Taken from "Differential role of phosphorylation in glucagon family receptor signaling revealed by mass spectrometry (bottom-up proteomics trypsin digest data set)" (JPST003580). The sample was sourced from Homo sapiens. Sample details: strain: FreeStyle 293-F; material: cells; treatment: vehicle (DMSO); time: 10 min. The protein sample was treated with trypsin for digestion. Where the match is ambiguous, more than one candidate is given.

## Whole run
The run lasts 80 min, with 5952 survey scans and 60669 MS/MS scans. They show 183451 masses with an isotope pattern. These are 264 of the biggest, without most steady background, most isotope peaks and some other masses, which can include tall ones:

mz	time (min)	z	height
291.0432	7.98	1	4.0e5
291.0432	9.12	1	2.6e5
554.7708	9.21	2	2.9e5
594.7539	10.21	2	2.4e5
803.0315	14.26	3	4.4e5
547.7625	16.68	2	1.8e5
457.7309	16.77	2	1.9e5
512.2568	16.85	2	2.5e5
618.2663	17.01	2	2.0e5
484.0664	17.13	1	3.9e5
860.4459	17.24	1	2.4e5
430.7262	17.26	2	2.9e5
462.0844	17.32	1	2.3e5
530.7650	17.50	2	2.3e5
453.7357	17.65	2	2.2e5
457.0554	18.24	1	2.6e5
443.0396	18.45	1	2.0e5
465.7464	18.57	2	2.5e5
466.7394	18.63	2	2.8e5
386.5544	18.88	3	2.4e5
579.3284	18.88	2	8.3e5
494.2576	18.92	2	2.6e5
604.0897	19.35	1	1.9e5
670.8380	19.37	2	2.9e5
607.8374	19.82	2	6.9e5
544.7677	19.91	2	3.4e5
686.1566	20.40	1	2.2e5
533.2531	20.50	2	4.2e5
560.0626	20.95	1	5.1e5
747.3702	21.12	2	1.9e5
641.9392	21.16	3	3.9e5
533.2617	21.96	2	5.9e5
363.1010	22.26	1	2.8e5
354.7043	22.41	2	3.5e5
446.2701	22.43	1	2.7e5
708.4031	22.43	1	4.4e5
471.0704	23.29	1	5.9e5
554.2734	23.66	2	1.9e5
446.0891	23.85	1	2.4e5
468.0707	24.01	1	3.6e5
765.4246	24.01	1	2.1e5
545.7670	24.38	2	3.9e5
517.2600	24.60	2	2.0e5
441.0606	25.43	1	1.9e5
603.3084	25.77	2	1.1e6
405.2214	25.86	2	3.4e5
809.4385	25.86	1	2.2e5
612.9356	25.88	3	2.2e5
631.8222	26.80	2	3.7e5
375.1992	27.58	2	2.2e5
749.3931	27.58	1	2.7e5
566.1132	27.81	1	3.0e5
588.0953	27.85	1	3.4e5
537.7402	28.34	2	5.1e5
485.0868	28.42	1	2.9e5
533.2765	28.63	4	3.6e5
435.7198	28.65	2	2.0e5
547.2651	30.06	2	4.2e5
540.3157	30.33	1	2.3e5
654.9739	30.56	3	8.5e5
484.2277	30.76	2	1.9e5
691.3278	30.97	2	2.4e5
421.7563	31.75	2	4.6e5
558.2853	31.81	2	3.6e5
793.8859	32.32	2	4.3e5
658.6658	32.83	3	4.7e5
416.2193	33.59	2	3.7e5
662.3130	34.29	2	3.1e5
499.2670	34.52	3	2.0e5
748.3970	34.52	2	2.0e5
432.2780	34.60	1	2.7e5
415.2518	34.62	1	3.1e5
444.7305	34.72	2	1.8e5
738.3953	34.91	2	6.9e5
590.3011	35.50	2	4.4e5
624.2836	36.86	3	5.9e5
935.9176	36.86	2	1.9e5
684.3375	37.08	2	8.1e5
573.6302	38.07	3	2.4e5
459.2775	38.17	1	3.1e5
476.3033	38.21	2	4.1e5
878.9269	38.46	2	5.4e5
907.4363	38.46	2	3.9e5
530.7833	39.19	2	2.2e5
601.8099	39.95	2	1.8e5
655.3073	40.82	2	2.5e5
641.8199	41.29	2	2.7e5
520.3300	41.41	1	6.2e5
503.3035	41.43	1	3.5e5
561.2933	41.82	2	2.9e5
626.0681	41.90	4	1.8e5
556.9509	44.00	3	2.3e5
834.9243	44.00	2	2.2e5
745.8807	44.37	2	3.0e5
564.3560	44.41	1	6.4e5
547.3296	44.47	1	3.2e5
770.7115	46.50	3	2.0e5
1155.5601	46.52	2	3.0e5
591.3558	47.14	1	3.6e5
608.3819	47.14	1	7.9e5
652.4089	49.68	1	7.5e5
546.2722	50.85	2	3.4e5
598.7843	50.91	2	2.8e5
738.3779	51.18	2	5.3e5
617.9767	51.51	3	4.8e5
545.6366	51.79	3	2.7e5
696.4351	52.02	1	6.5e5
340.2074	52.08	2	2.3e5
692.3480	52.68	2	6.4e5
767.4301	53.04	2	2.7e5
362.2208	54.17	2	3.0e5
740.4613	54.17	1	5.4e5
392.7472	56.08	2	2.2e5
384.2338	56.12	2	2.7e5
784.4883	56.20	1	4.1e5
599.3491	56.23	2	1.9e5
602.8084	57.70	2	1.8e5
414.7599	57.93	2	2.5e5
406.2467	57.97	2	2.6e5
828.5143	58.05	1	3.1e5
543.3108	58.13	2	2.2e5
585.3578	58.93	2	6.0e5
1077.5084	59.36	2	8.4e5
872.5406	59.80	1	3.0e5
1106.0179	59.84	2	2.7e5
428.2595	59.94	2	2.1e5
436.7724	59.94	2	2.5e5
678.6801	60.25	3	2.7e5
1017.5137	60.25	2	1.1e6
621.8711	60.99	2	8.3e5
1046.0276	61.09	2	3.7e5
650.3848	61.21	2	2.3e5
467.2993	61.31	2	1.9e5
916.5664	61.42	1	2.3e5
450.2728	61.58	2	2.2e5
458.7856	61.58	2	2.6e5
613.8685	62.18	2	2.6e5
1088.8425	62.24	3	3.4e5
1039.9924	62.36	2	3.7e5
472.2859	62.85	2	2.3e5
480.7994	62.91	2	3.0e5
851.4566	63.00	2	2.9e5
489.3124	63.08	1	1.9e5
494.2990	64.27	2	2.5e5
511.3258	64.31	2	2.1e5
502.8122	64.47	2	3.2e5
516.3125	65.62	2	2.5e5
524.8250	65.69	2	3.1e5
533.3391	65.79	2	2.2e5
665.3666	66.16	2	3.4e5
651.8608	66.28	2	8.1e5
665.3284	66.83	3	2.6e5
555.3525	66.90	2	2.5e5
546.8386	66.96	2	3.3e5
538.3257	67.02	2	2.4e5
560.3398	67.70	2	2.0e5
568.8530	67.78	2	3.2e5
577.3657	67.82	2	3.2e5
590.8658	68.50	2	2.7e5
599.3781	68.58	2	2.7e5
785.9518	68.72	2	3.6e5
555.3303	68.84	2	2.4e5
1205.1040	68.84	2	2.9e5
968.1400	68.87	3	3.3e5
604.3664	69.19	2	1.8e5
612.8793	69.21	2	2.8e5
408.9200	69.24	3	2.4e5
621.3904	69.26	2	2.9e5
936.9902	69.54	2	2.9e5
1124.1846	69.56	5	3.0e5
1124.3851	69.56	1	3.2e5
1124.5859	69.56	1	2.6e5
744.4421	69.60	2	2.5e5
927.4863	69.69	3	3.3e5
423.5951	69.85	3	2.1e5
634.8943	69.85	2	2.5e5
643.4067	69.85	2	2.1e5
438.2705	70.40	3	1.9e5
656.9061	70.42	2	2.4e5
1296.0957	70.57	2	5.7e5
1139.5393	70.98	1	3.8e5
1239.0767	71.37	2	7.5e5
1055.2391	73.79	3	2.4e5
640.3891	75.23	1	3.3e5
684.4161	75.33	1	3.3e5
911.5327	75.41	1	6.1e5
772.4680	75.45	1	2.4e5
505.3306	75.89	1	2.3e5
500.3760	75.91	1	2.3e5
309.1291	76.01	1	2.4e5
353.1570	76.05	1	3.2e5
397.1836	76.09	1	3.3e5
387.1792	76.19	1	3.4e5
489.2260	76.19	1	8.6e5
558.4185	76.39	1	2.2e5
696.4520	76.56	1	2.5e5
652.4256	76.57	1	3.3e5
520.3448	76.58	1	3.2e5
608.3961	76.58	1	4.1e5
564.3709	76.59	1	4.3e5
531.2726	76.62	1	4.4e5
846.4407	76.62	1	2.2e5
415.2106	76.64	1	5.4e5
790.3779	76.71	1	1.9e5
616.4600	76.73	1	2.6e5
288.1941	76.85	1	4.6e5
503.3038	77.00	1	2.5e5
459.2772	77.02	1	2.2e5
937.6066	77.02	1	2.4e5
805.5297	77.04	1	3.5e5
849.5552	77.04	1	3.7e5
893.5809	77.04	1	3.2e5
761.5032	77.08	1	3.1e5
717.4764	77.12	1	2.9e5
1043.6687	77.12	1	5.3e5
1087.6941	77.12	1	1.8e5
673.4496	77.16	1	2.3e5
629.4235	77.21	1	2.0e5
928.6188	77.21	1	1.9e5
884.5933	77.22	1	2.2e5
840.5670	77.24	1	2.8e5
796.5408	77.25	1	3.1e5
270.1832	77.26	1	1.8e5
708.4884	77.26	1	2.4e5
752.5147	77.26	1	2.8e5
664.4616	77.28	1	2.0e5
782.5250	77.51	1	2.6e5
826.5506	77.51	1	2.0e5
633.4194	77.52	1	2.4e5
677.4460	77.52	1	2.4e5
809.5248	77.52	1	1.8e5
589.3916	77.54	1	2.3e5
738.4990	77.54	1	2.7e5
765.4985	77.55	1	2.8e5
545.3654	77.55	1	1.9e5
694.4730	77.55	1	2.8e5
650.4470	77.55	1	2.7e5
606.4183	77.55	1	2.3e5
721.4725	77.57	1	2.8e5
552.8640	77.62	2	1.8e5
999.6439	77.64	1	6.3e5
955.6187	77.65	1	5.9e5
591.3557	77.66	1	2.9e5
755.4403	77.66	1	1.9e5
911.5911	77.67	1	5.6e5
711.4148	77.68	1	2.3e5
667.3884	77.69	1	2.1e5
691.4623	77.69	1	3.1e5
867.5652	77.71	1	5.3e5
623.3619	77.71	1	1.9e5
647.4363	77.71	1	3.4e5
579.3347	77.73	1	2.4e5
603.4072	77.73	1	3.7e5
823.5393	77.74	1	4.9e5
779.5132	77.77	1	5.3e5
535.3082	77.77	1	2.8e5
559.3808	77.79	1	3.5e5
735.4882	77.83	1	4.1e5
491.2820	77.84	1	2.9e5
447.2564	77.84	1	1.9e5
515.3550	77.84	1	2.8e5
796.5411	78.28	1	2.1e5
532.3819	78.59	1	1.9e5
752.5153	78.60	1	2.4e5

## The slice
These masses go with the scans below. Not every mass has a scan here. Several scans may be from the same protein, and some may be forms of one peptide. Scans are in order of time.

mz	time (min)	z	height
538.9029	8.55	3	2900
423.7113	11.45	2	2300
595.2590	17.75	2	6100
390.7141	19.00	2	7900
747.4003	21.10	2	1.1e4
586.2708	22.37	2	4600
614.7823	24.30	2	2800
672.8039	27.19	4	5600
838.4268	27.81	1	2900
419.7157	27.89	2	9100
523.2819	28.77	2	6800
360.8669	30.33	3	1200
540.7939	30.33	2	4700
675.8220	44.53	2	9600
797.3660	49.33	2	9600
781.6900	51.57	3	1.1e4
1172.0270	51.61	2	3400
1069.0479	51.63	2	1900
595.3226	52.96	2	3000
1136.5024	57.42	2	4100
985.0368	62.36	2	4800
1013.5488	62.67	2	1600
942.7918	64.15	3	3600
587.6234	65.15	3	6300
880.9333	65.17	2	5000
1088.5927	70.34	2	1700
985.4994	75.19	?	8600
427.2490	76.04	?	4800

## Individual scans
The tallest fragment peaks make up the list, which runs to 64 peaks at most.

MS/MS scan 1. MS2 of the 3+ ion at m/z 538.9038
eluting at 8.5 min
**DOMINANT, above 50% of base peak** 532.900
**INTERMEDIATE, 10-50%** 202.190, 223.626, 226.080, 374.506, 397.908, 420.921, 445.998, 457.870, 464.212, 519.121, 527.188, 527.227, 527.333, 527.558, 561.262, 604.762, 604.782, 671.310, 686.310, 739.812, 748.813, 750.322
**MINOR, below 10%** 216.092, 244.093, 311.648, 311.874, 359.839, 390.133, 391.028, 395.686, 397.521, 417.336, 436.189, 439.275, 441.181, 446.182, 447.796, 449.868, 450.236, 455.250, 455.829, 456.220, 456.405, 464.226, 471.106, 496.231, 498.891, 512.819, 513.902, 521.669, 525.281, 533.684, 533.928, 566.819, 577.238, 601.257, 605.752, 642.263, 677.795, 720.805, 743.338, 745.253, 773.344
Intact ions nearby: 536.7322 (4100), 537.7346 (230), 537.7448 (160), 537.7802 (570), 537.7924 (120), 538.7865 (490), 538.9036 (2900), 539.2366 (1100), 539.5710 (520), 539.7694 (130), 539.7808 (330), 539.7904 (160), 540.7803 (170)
Annotation: {"y3++": 223.626, "y6++": 395.686, "y7++": 464.226, "y8++": 561.262, "y9++": 604.782, "y10++": 686.310, "y11++": 743.338, "b2+": 244.093, "b11++": 720.805, "y5-H2O+": 671.310, "y6-NH3+": 773.344, "y10-NH3++": 677.795, "b2-H2O+": 226.080, "b3-NH3+": 390.133, "precursor-H2O+++": 532.900}
Rank 1: ENYSH[Carbamidomethyl]HTQDDRR - more likely than not; or ENYSHH[Carbamidomethyl]TQDDRR - less likely
Protein: TATA-binding protein-associated factor 2N (TAF15, Q92804), if the peptide is right

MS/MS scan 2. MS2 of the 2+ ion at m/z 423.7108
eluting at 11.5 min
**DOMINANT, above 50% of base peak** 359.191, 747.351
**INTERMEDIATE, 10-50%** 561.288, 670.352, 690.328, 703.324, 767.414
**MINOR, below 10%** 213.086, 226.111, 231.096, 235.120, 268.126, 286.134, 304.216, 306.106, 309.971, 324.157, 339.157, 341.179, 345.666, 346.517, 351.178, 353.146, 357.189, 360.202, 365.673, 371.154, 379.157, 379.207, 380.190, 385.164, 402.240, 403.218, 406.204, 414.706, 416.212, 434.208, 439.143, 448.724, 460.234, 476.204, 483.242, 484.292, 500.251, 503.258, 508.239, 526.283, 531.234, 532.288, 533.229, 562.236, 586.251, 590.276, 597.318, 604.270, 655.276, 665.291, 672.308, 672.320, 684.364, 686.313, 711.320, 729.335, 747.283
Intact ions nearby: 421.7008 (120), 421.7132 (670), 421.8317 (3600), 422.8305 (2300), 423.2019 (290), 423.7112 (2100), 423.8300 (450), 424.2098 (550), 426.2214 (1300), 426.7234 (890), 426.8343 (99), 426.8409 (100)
Annotation: {"y3+": 359.191, "y4+": 460.234, "y5+": 561.288, "y6+": 690.328, "y6++": 345.666, "y7+": 747.351, "b3+": 286.134, "y3-H2O+": 341.179, "y6-H2O+": 672.320, "y7-H2O+": 729.335, "y7-NH3++": 365.673, "b3-H2O+": 268.126, "precursor-H2O++": 414.706, "int(PD)": 213.086, "int(ET)": 231.096}
Rank 1: VGETTPDK - almost certain
Protein: NADH dehydrogenase [ubiquinone] flavoprotein 2, mitochondrial (NDUFV2, P19404)

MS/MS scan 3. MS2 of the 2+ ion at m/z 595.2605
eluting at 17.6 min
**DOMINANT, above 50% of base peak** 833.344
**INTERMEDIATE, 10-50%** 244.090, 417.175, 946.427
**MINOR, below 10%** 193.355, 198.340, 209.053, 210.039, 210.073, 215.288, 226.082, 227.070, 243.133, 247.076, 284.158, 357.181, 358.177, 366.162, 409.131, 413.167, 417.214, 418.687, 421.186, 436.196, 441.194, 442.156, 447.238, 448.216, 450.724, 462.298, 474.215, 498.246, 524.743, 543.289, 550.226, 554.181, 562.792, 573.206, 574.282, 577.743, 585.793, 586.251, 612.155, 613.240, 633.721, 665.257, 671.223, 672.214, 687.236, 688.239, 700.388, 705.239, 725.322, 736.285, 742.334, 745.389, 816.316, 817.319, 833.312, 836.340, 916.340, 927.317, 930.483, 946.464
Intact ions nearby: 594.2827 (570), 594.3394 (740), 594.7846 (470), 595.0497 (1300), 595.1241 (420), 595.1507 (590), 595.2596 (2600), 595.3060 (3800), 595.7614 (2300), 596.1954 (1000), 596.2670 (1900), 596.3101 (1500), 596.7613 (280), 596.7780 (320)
Annotation: {"y3+": 421.186, "y4+": 550.226, "y5+": 665.257, "y6+": 736.285, "y7+": 833.344, "y7++": 417.175, "y8+": 946.427, "b2+": 244.090, "b3+": 357.181, "y7-NH3+": 816.316, "b2-H2O+": 226.082, "precursor-H2O++": 586.251, "int(PADE)": 413.167, "int(PADEC[Carbamidomethyl]N)": 687.236}
Rank 1: DQLPADEC[Carbamidomethyl]NK - almost certain
Protein: Stress-70 protein, mitochondrial (HSPA9, P38646)

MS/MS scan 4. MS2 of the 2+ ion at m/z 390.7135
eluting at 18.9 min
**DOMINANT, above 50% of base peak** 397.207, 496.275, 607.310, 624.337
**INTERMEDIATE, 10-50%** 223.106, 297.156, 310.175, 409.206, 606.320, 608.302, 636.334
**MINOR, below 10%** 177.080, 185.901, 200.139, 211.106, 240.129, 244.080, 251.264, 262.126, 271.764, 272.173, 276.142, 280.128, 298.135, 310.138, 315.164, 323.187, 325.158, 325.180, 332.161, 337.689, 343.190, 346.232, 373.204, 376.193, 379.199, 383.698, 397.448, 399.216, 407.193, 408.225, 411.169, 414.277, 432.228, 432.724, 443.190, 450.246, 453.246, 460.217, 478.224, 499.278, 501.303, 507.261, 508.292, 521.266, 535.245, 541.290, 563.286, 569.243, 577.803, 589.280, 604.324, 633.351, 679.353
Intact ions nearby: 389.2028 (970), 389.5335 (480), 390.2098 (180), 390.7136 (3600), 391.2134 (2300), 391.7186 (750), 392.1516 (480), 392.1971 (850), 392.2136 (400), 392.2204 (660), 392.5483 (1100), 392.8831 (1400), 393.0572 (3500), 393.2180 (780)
Annotation: no ion series assigned
Rank 1: unknown

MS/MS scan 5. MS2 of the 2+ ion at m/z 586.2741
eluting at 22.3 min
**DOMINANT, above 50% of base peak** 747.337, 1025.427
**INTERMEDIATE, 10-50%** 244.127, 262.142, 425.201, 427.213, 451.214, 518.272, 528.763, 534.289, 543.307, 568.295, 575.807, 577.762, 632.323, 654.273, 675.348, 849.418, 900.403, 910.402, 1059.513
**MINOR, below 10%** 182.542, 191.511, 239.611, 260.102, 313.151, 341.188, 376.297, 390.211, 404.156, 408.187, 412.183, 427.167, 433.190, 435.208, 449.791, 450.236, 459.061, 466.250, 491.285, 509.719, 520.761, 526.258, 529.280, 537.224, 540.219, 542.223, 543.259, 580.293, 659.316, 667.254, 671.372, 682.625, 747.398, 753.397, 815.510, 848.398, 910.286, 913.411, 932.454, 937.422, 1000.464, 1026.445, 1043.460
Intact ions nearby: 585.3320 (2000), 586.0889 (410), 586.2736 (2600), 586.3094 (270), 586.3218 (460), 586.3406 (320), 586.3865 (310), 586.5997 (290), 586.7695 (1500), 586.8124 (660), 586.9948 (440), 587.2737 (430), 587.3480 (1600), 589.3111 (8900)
Annotation: {"y2+": 262.142, "y3+": 425.201, "y4+": 540.219, "y5+": 654.273, "y7+": 900.403, "y8++": 528.763, "b4+": 518.272, "b5+": 632.323, "b6+": 747.337, "b7+": 910.402, "b8+": 1025.427, "y2-H2O+": 244.127, "precursor-NH3++": 577.762}
Rank 1: DRFVNDYDK - almost certain
Protein: Reticulocalbin-2 (RCN2, Q14257)

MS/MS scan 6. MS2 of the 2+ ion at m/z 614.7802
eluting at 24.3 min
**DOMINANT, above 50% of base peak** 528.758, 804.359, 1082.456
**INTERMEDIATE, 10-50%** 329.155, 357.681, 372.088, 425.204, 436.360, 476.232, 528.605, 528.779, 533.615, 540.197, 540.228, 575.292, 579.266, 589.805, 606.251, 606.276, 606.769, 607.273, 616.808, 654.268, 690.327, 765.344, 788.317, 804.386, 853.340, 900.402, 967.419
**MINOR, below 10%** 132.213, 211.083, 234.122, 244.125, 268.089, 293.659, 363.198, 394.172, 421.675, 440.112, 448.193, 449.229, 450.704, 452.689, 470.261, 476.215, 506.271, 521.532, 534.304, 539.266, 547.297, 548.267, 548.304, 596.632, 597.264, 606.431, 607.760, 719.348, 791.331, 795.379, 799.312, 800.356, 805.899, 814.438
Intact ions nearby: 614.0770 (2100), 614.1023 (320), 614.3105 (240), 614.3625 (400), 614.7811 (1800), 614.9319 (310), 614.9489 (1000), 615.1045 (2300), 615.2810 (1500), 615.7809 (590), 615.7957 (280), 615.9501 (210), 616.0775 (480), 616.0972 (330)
Compared with scan 5, the neutral mass is about 57.01 Da heavier. The peaks in common include that scan's y3+, y4+, y5+, y7+ and y8++. Moved by the same mass: that scan's b4+ to 575.292, b6+ to 804.359, b7+ to 967.419, b8+ to 1082.456.
Annotation: {"y3+": 425.204, "y4+": 540.228, "y5+": 654.268, "y7+": 900.402, "y7++": 450.704, "y8++": 528.758, "b2+": 329.155, "b3+": 476.232, "b4+": 575.292, "b6+": 804.359, "b7+": 967.419, "b8+": 1082.456, "y2-H2O+": 244.125, "b6-NH3++": 394.172, "a4+": 547.297, "precursor-NH3++": 606.276, "int(FVND)": 476.215}
Rank 1: [Carbamidomethyl]-DRFVNDYDK - more likely than not; or D[Carbamidomethyl]RFVNDYDK - less likely
Protein: Reticulocalbin-2 (RCN2, Q14257)

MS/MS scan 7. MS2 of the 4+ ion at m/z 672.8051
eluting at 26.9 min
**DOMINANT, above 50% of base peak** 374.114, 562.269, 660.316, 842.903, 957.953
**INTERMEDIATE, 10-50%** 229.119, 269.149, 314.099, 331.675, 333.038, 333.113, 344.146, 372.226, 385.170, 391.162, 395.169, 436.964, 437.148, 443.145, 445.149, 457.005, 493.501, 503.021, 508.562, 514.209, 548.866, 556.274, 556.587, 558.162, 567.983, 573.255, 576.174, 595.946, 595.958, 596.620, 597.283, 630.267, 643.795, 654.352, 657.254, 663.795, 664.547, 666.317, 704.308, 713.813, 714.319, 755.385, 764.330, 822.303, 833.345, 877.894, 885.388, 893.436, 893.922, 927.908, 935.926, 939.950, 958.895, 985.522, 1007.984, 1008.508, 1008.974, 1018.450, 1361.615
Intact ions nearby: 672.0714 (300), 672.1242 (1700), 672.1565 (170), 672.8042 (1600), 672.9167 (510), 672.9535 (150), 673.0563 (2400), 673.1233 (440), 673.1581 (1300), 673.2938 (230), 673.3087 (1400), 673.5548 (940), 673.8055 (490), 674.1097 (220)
Annotation: no ion series assigned
Rank 1: unknown

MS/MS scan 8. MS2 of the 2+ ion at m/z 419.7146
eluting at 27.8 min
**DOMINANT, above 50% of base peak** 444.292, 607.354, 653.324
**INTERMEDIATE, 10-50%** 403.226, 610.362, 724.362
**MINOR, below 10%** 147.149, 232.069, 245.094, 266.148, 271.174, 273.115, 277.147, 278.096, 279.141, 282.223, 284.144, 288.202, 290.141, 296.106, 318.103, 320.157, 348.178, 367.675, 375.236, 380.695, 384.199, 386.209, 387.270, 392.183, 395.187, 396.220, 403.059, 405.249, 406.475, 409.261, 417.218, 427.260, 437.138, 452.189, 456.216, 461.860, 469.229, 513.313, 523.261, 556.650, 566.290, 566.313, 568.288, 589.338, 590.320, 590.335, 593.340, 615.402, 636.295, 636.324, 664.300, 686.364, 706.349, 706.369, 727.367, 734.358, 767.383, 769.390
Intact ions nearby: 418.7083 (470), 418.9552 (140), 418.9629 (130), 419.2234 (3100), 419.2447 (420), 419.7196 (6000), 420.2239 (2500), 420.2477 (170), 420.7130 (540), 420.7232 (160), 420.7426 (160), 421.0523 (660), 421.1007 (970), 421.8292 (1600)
Annotation: {"y2+": 288.202, "y3+": 387.270, "y4+": 444.292, "y5+": 607.354, "y6+": 767.383, "y6++": 384.199, "y2-NH3+": 271.174, "y4-NH3+": 427.260, "int(YGV)": 320.157}
Rank 1: AC[Carbamidomethyl]YGVLR - almost certain
Protein: Small ribosomal subunit protein uS3 (RPS3, P23396)

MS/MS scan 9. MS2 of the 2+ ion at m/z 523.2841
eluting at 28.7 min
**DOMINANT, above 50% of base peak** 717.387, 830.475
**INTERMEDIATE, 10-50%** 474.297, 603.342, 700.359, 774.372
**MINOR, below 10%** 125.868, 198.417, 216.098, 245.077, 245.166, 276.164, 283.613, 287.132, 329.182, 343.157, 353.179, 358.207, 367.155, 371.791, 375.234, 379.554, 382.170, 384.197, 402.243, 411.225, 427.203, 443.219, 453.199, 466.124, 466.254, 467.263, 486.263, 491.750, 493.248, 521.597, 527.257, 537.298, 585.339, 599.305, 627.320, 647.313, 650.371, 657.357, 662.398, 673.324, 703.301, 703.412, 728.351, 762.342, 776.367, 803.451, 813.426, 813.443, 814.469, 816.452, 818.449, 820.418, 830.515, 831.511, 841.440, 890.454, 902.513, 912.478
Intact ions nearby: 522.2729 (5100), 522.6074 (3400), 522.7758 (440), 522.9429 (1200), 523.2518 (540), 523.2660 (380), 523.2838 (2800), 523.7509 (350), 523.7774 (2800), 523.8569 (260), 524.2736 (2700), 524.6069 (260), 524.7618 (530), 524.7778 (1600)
Annotation: {"y2+": 276.164, "y3+": 375.234, "y4+": 474.297, "y5+": 603.342, "y6+": 717.387, "y7+": 830.475, "b2+": 216.098, "b3+": 329.182, "b4+": 443.219, "y3-NH3+": 358.207, "y5-H2O+": 585.339, "y6-NH3+": 700.359, "y7-NH3+": 813.443, "int(NEV)": 343.157}
Rank 1: [Carbamidomethyl]-SAINEVVTR - more likely than not
Protein: Large ribosomal subunit protein eL31 (RPL31, P62899), if the peptide is right

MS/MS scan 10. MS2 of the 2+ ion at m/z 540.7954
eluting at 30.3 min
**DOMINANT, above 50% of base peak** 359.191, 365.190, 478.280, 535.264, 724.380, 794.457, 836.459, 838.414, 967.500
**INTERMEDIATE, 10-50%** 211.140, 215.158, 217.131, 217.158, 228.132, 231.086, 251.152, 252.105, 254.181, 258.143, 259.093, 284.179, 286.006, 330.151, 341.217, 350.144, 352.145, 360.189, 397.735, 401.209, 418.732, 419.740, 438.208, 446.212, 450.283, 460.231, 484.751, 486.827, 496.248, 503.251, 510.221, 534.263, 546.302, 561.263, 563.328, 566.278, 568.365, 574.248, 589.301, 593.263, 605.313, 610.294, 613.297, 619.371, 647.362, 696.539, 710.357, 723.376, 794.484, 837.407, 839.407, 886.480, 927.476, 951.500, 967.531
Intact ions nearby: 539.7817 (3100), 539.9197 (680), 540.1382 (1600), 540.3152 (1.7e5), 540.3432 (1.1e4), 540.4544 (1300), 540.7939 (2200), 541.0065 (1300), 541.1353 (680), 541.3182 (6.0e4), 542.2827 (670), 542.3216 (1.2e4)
Annotation: {"y3+": 359.191, "y4+": 496.248, "y5+": 610.294, "y6+": 723.376, "y7+": 836.459, "y7++": 418.732, "y8+": 967.500, "y5-NH3+": 593.263, "int(LLN)": 341.217, "int(HPD)": 350.144, "int(LNH)": 365.190}
Rank 1: IMLLNHPDK - almost certain
Protein: Mitochondrial import inner membrane translocase subunit TIM14 (DNAJC19, Q96DA6)

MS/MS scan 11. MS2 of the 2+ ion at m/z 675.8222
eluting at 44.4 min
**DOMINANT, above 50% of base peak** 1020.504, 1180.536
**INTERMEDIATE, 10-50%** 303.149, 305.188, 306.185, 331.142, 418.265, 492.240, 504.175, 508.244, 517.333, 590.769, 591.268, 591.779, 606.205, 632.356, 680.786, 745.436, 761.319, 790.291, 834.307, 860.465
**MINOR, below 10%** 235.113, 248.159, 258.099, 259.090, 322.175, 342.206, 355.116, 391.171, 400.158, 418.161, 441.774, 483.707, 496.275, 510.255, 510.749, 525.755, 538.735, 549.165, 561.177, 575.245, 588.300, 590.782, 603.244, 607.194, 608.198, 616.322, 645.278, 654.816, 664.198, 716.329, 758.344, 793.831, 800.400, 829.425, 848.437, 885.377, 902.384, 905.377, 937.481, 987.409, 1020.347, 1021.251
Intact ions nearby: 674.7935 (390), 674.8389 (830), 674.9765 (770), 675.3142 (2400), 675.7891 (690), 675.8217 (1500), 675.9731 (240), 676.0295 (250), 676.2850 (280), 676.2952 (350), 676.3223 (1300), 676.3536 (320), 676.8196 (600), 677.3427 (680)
Annotation: {"y3+": 305.188, "y4+": 418.265, "y5+": 517.333, "y6+": 632.356, "y7+": 745.436, "y8+": 860.465, "y9+": 1020.504, "y9++": 510.749, "y10+": 1180.536, "y10++": 590.769, "b2+": 331.142, "b4+": 606.205, "b6+": 834.307, "a2+": 303.149, "int(C[Carbamidomethyl]DLD)": 504.175, "y10++ isotope": 591.268}
Rank 1: [Carbamidomethyl]-IC[Carbamidomethyl]C[Carbamidomethyl]DLDVLASK - highly likely
Protein: Propionyl-CoA carboxylase beta chain, mitochondrial (PCCB, P05166)

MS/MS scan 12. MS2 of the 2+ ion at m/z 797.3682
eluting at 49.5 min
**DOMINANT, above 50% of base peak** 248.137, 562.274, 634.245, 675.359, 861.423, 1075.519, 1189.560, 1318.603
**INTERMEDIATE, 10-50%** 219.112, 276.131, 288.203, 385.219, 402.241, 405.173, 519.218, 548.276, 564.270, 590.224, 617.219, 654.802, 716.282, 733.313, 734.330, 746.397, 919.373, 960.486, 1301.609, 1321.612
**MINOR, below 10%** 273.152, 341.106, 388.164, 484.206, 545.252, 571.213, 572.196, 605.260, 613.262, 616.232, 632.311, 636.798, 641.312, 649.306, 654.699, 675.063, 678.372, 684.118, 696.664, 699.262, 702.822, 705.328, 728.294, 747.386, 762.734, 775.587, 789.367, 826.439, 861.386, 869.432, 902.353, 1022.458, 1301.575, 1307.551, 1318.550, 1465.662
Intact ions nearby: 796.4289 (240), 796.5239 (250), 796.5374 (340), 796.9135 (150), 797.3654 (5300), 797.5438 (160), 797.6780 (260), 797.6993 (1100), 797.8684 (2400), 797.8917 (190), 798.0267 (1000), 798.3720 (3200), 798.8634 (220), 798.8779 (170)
Annotation: {"y2+": 288.203, "y3+": 402.241, "y4+": 562.274, "y5+": 675.359, "y6+": 746.397, "y7+": 861.423, "y8+": 960.486, "y9+": 1075.519, "y10+": 1189.560, "y11+": 1318.603, "y12+": 1465.662, "b2+": 276.131, "b3+": 405.173, "b4+": 519.218, "b5+": 634.245, "b6+": 733.313, "b8+": 919.373, "y3-NH3+": 385.219, "y4-NH3+": 545.252, "y11-NH3+": 1301.575, "b5-H2O+": 616.232, "b5-NH3+": 617.219, "b6-NH3+": 716.282, "b8-NH3+": 902.353, "a2+": 248.137, "int(LC[Carbamidomethyl]N)": 388.164}
Rank 1: [Carbamidomethyl]-AFENDVDALC[Carbamidomethyl]NLR - highly likely
Protein: Propionyl-CoA carboxylase beta chain, mitochondrial (PCCB, P05166)

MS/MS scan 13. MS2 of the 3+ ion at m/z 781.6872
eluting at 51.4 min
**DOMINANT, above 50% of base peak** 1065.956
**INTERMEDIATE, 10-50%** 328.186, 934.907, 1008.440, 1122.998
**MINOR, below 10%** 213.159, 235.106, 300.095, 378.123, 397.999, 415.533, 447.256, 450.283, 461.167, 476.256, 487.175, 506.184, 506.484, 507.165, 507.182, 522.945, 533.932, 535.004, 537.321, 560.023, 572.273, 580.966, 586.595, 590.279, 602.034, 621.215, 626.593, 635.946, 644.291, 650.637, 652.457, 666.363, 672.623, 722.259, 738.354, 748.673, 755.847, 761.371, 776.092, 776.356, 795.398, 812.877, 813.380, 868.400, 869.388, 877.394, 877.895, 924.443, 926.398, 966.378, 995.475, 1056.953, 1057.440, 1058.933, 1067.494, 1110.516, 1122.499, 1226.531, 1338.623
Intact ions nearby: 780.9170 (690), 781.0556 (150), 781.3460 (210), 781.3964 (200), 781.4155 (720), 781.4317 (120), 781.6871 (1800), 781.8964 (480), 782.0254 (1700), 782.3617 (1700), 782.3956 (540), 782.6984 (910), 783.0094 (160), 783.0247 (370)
Annotation: {"y3+": 450.283, "y4+": 537.321, "y5+": 666.363, "y6+": 795.398, "y7+": 924.443, "y8+": 995.475, "y9+": 1110.516, "y11+": 1338.623, "y13++": 755.847, "y14++": 812.877, "y15++": 877.394, "y16++": 934.907, "y17++": 1008.440, "y18++": 1065.956, "y19++": 1122.499, "y19+++": 748.673, "b2+": 213.159, "b3+": 328.186, "b5+": 590.279, "y15-H2O++": 868.400, "y16-NH3++": 926.398, "y18-H2O++": 1056.953, "y18-NH3++": 1057.440, "b5-H2O+": 572.273, "int(SF)": 235.106, "int(FDEN)": 506.184, "y14++ isotope": 813.380, "y19++ isotope": 1122.998}
Rank 1: VIDFDENTALDDAEEESFRK - almost certain
Protein: Reticulocalbin-2 (RCN2, Q14257)

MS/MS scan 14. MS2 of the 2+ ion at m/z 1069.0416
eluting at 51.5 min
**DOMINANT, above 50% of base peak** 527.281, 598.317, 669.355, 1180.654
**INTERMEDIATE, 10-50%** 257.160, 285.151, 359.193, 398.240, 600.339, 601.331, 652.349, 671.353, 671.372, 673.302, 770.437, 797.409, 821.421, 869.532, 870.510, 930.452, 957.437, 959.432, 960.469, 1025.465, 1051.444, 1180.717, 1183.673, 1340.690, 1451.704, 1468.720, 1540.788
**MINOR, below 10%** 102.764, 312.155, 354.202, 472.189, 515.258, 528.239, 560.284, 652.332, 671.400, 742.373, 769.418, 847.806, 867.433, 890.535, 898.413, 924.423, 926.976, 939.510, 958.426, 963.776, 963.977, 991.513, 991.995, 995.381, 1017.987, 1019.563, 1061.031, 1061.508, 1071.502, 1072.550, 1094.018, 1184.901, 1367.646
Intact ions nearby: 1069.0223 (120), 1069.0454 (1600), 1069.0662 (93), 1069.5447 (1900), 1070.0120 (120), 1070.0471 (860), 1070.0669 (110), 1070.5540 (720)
Annotation: {"y3+": 359.193, "y5+": 600.339, "y6+": 671.372, "y7+": 770.437, "y11+": 1180.654, "y12+": 1340.690, "y13+": 1468.720, "y17++": 926.976, "b2+": 285.151, "b3+": 398.240, "b4+": 527.281, "b5+": 598.317, "b6+": 669.355, "b7+": 797.409, "b8+": 957.437, "b12+": 1367.646, "y13-NH3+": 1451.704, "b6-NH3+": 652.332, "a2+": 257.160, "a7+": 769.418, "int(PDV)": 312.155}
Rank 1: [Carbamidomethyl]-VQIEAAQC[Carbamidomethyl]PDVVVAQIDPK - more likely than not
Protein: Gem-associated protein 2 (GEMIN2, O14893), if the peptide is right

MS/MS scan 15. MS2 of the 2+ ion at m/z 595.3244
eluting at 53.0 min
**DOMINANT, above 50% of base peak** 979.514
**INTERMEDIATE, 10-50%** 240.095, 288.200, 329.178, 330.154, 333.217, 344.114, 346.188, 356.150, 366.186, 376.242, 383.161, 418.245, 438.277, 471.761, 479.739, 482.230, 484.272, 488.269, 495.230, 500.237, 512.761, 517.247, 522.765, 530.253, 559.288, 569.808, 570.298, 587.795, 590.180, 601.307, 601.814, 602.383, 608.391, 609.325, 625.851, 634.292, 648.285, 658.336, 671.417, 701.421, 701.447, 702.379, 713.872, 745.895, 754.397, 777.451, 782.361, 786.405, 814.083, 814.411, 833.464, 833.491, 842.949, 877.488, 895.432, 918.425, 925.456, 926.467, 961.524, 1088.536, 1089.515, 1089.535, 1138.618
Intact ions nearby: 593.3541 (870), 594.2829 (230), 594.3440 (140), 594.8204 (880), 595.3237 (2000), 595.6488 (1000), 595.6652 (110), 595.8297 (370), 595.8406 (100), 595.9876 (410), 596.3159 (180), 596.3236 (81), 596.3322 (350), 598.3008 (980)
Annotation: no ion series assigned
Rank 1: no confident match

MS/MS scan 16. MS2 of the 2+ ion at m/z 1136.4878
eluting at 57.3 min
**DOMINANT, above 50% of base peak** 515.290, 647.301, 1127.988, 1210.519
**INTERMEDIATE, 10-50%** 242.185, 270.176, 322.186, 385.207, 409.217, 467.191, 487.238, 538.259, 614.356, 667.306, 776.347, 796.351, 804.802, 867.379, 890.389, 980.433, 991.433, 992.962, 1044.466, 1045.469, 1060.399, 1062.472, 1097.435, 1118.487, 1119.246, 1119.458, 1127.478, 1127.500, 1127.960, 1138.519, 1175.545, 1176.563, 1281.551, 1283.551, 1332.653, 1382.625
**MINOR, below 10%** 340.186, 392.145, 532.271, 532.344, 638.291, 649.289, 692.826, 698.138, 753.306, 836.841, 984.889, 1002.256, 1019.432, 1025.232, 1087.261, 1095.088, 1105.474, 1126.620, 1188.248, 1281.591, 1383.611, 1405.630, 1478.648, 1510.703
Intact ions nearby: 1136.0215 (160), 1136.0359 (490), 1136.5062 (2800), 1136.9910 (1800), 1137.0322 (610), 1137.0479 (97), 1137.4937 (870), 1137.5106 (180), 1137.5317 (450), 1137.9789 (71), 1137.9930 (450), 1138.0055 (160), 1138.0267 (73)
Annotation: {"y2+": 322.186, "y3+": 409.217, "y4+": 538.259, "y5+": 667.306, "y6+": 796.351, "y7+": 867.379, "y9+": 1097.435, "y10+": 1210.519, "y11+": 1281.551, "y12+": 1382.625, "b2+": 270.176, "b3+": 385.207, "b4+": 532.271, "b5+": 647.301, "b6+": 776.347, "b7+": 890.389, "b8+": 991.433, "b9+": 1062.472, "b10+": 1175.545, "b12+": 1405.630, "y5-H2O+": 649.289, "y13-H2O+": 1478.648, "b9-H2O+": 1044.466, "a2+": 242.185, "precursor-H2O++": 1127.500, "precursor-NH3++": 1127.988, "int(FDE)": 392.145}
Rank 1: [Carbamidomethyl]-VIDFDENTALDDAEEESFR - more likely than not
Protein: Reticulocalbin-2 (RCN2, Q14257), if the peptide is right

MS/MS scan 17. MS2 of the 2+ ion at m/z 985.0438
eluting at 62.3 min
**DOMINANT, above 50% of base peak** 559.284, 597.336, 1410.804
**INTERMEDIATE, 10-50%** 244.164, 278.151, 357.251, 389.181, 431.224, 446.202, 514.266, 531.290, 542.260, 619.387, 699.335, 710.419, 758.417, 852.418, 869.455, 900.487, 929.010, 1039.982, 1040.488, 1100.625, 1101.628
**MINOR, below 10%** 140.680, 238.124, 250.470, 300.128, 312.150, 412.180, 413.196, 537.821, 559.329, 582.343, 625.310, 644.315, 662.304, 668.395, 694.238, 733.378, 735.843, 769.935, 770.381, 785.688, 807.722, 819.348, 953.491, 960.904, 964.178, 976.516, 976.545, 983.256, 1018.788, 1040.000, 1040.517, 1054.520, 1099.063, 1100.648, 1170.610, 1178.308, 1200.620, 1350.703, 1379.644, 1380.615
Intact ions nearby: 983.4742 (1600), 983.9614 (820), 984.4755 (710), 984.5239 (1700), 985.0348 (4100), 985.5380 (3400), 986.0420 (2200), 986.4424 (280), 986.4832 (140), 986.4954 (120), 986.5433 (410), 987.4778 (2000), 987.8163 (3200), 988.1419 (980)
Annotation: {"y2+": 244.164, "y3+": 357.251, "y5+": 619.387, "y10+": 1100.625, "y13+": 1410.804, "y14++": 769.935, "b4+": 431.224, "b5+": 559.284, "b7+": 770.381, "b8+": 869.455, "b13+": 1350.703, "b5-NH3+": 542.260, "b8-NH3+": 852.418, "a5+": 531.290, "precursor-NH3++": 976.516, "int(PYQ)": 389.181, "int(GPYQ)": 446.202}
Rank 1: IGPYQPNVPVGIDYVIPK - highly likely
Protein: Matrin-3 (MATR3, P43243)

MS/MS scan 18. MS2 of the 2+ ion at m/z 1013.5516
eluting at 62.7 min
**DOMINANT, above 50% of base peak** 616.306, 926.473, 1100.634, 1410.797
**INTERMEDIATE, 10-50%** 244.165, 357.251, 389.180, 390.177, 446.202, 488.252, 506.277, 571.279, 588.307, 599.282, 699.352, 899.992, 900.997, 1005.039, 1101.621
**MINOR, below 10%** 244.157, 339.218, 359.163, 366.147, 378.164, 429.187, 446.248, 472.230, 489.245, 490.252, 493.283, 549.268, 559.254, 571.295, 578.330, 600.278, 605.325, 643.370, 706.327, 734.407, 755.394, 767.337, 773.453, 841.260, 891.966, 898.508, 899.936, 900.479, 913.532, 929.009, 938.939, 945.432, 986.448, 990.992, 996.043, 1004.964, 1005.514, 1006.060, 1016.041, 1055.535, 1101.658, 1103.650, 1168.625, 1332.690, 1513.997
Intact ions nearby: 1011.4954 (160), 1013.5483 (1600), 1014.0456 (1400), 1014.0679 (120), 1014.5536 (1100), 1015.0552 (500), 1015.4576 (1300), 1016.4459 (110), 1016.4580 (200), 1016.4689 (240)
Annotation: {"y2+": 244.165, "y3+": 357.251, "y6+": 734.407, "y10+": 1100.634, "y13+": 1410.797, "y16++": 899.992, "b4+": 488.252, "b5+": 616.306, "b8+": 926.473, "y9-H2O++": 493.283, "b5-NH3+": 599.282, "b9-H2O+": 1005.514, "precursor-NH3++": 1005.039, "int(DYV)": 378.164, "int(PYQ)": 389.180, "int(GPYQ)": 446.202, "int(PYQPN)": 600.278}
Rank 1: [Carbamidomethyl]-IGPYQPNVPVGIDYVIPK - about even
Protein: Matrin-3 (MATR3, P43243), if the peptide is right

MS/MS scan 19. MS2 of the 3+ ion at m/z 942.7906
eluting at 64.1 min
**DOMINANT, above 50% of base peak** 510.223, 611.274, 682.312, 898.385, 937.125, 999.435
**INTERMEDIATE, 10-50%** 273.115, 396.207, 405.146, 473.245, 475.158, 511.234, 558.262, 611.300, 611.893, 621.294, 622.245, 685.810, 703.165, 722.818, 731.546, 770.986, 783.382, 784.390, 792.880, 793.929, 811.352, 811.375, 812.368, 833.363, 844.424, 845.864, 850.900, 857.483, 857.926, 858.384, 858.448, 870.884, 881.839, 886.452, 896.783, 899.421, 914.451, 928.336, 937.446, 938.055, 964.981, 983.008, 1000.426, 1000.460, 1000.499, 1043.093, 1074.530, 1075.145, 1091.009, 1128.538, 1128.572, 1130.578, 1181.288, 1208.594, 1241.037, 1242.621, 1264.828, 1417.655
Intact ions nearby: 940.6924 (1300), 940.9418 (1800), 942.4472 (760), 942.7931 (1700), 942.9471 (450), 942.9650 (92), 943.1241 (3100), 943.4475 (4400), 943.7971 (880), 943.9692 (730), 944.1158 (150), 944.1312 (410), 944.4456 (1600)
Annotation: {"y4+": 510.223, "y5+": 611.274, "y6+": 682.312, "y7+": 811.352, "y8+": 898.385, "y9+": 999.435, "y14++": 792.880, "b7+": 886.452, "b9+": 1128.572, "b10+": 1242.621, "b13++": 784.390, "b14++": 857.926, "b16++": 964.981, "y11-H2O++": 621.294, "a7+": 858.448, "precursor-NH3+++": 937.125}
Rank 1: [Carbamidomethyl]-KLSEEEILENPDLFLTSEATDYGR - less likely; or KLSE[Carbamidomethyl]EEILENPDLFLTSEATDYGR - less likely; or KLSEE[Carbamidomethyl]EILENPDLFLTSEATDYGR - less likely; or KLSEEE[Carbamidomethyl]ILENPDLFLTSEATDYGR - less likely
Protein: Reticulocalbin-2 (RCN2, Q14257), if the peptide is right

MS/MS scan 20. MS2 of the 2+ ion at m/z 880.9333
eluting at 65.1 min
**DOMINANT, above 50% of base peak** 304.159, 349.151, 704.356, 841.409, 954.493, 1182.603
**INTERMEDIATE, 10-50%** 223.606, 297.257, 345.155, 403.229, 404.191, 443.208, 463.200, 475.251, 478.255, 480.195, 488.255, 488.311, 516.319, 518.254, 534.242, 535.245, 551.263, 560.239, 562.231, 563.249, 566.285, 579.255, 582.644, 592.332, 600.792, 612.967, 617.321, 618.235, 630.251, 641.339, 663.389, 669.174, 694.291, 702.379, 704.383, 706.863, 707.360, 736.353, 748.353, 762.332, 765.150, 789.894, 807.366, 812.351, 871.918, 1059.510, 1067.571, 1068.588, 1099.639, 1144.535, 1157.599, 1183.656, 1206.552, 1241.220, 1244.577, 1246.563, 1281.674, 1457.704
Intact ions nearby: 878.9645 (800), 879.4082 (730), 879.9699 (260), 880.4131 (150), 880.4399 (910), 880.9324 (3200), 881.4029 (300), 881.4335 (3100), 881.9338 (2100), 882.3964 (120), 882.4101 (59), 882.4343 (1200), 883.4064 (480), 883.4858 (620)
Annotation: {"y2+": 304.159, "y4+": 518.254, "y5+": 617.321, "y6+": 704.356, "y7+": 841.409, "y8+": 954.493, "y9+": 1067.571, "y10+": 1182.603, "y11+": 1281.674, "y11++": 641.339, "y12++": 706.863, "b3+": 349.151, "b4+": 480.195, "b5+": 579.255, "b6+": 694.291, "b7+": 807.366, "b10+": 1144.535, "b13+": 1457.704, "b5-NH3+": 562.231, "a5+": 551.263, "precursor-H2O++": 871.918, "int(NMV)": 345.155, "int(VVDE)": 443.208, "y12++ isotope": 707.360}
Rank 1: AYNMVDIIHSVVDER - almost certain
Protein: Propionyl-CoA carboxylase beta chain, mitochondrial (PCCB, P05166)

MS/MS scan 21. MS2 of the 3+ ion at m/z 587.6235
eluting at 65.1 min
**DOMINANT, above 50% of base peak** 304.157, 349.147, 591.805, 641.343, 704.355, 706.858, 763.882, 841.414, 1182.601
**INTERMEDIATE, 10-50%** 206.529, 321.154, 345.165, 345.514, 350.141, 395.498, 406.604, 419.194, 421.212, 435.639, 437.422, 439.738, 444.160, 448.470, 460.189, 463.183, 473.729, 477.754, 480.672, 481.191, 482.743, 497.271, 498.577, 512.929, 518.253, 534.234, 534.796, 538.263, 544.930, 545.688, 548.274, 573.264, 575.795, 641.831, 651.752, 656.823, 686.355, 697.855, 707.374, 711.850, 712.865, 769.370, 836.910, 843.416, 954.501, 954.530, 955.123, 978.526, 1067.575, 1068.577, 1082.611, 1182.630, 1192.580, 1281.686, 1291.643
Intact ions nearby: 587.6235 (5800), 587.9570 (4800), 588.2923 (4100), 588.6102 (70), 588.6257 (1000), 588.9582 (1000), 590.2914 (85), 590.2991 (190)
Same neutral mass as scan 20, in a different charge state and at about the same time. The peaks in common include scan 20's y6+, y7+, y8+, y9+, y10+, y11+, y11++ and y12++.
Annotation: {"y2+": 304.157, "y3+": 419.194, "y4+": 518.253, "y6+": 704.355, "y7+": 841.414, "y7++": 421.212, "y8+": 954.501, "y8++": 477.754, "y9+": 1067.575, "y10+": 1182.601, "y10++": 591.805, "y11+": 1281.686, "y11++": 641.343, "y12++": 706.858, "y13++": 763.882, "b3+": 349.147, "y6-H2O+": 686.355, "y12-H2O++": 697.855, "y14-NH3++": 836.910, "a3+": 321.154, "y9+ isotope": 1068.577}
Rank 1: AYNMVDIIHSVVDER - almost certain
Protein: Propionyl-CoA carboxylase beta chain, mitochondrial (PCCB, P05166)

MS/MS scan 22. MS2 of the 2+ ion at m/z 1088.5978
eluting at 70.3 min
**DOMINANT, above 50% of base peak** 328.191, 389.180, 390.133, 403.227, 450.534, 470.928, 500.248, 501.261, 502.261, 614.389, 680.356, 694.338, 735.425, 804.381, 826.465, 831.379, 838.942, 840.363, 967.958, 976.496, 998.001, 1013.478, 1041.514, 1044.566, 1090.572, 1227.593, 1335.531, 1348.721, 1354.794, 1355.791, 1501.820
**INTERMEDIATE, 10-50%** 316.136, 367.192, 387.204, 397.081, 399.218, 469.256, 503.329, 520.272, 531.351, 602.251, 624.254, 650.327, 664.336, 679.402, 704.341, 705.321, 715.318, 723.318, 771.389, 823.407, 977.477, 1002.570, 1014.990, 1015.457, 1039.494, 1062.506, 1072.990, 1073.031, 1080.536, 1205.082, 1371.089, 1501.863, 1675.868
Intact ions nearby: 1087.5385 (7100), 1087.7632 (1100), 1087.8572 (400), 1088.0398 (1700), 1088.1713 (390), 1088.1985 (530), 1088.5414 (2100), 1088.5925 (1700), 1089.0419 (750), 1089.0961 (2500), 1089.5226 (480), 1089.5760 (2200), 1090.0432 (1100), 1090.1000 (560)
Annotation: {"y5+": 531.351, "y13+": 1354.794, "y14+": 1501.863, "b8-H2O+": 804.381, "y13+ isotope": 1355.791}
Rank 1: VVSSQSSFPLAAEQTIISALK - highly likely
Protein: Conserved oligomeric Golgi complex subunit 5 (COG5, Q9UP83)

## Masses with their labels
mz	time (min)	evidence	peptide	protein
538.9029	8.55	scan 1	ENYSH[Carbamidomethyl]HTQDDRR (uncertain)	TAF15, if the peptide is right
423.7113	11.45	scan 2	VGETTPDK	NDUFV2
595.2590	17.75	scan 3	DQLPADEC[Carbamidomethyl]NK	HSPA9
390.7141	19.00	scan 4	unassigned	-
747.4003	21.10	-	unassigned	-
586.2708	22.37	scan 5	DRFVNDYDK	RCN2
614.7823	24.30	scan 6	[Carbamidomethyl]-DRFVNDYDK (site uncertain)	RCN2
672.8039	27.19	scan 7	unassigned	-
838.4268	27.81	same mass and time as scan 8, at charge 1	AC[Carbamidomethyl]YGVLR	RPS3
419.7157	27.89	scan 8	AC[Carbamidomethyl]YGVLR	RPS3
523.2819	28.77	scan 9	[Carbamidomethyl]-SAINEVVTR (uncertain)	RPL31, if the peptide is right
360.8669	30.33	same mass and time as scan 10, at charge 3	IMLLNHPDK	DNAJC19
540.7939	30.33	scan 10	IMLLNHPDK	DNAJC19
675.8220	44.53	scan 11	[Carbamidomethyl]-IC[Carbamidomethyl]C[Carbamidomethyl]DLDVLASK	PCCB
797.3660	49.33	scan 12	[Carbamidomethyl]-AFENDVDALC[Carbamidomethyl]NLR	PCCB
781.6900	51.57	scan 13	VIDFDENTALDDAEEESFRK	RCN2
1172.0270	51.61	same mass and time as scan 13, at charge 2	VIDFDENTALDDAEEESFRK	RCN2
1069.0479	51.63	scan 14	[Carbamidomethyl]-VQIEAAQC[Carbamidomethyl]PDVVVAQIDPK (uncertain)	GEMIN2, if the peptide is right
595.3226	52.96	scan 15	unassigned	-
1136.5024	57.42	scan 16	[Carbamidomethyl]-VIDFDENTALDDAEEESFR (uncertain)	RCN2, if the peptide is right
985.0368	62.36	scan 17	IGPYQPNVPVGIDYVIPK	MATR3
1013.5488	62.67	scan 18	[Carbamidomethyl]-IGPYQPNVPVGIDYVIPK (only a guess)	MATR3, if the peptide is right
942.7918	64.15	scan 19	[Carbamidomethyl]-KLSEEEILENPDLFLTSEATDYGR (only a guess)	RCN2, if the peptide is right
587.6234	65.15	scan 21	AYNMVDIIHSVVDER	PCCB
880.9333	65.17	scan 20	AYNMVDIIHSVVDER	PCCB
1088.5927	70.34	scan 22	VVSSQSSFPLAAEQTIISALK	COG5
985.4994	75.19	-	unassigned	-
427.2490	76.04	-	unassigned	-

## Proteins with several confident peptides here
- Scans 5, 6 and 13: 2 peptides of Reticulocalbin-2 (RCN2, Q14257). These scans cover residues 130-149 and 233-241 of its 317 residues. Scans 16 and 19 may belong here too.
- Scans 11, 12, 20 and 21: 3 peptides of Propionyl-CoA carboxylase beta chain, mitochondrial (PCCB, P05166). These scans cover residues 260-272, 313-327 and 515-525 of its 539 residues.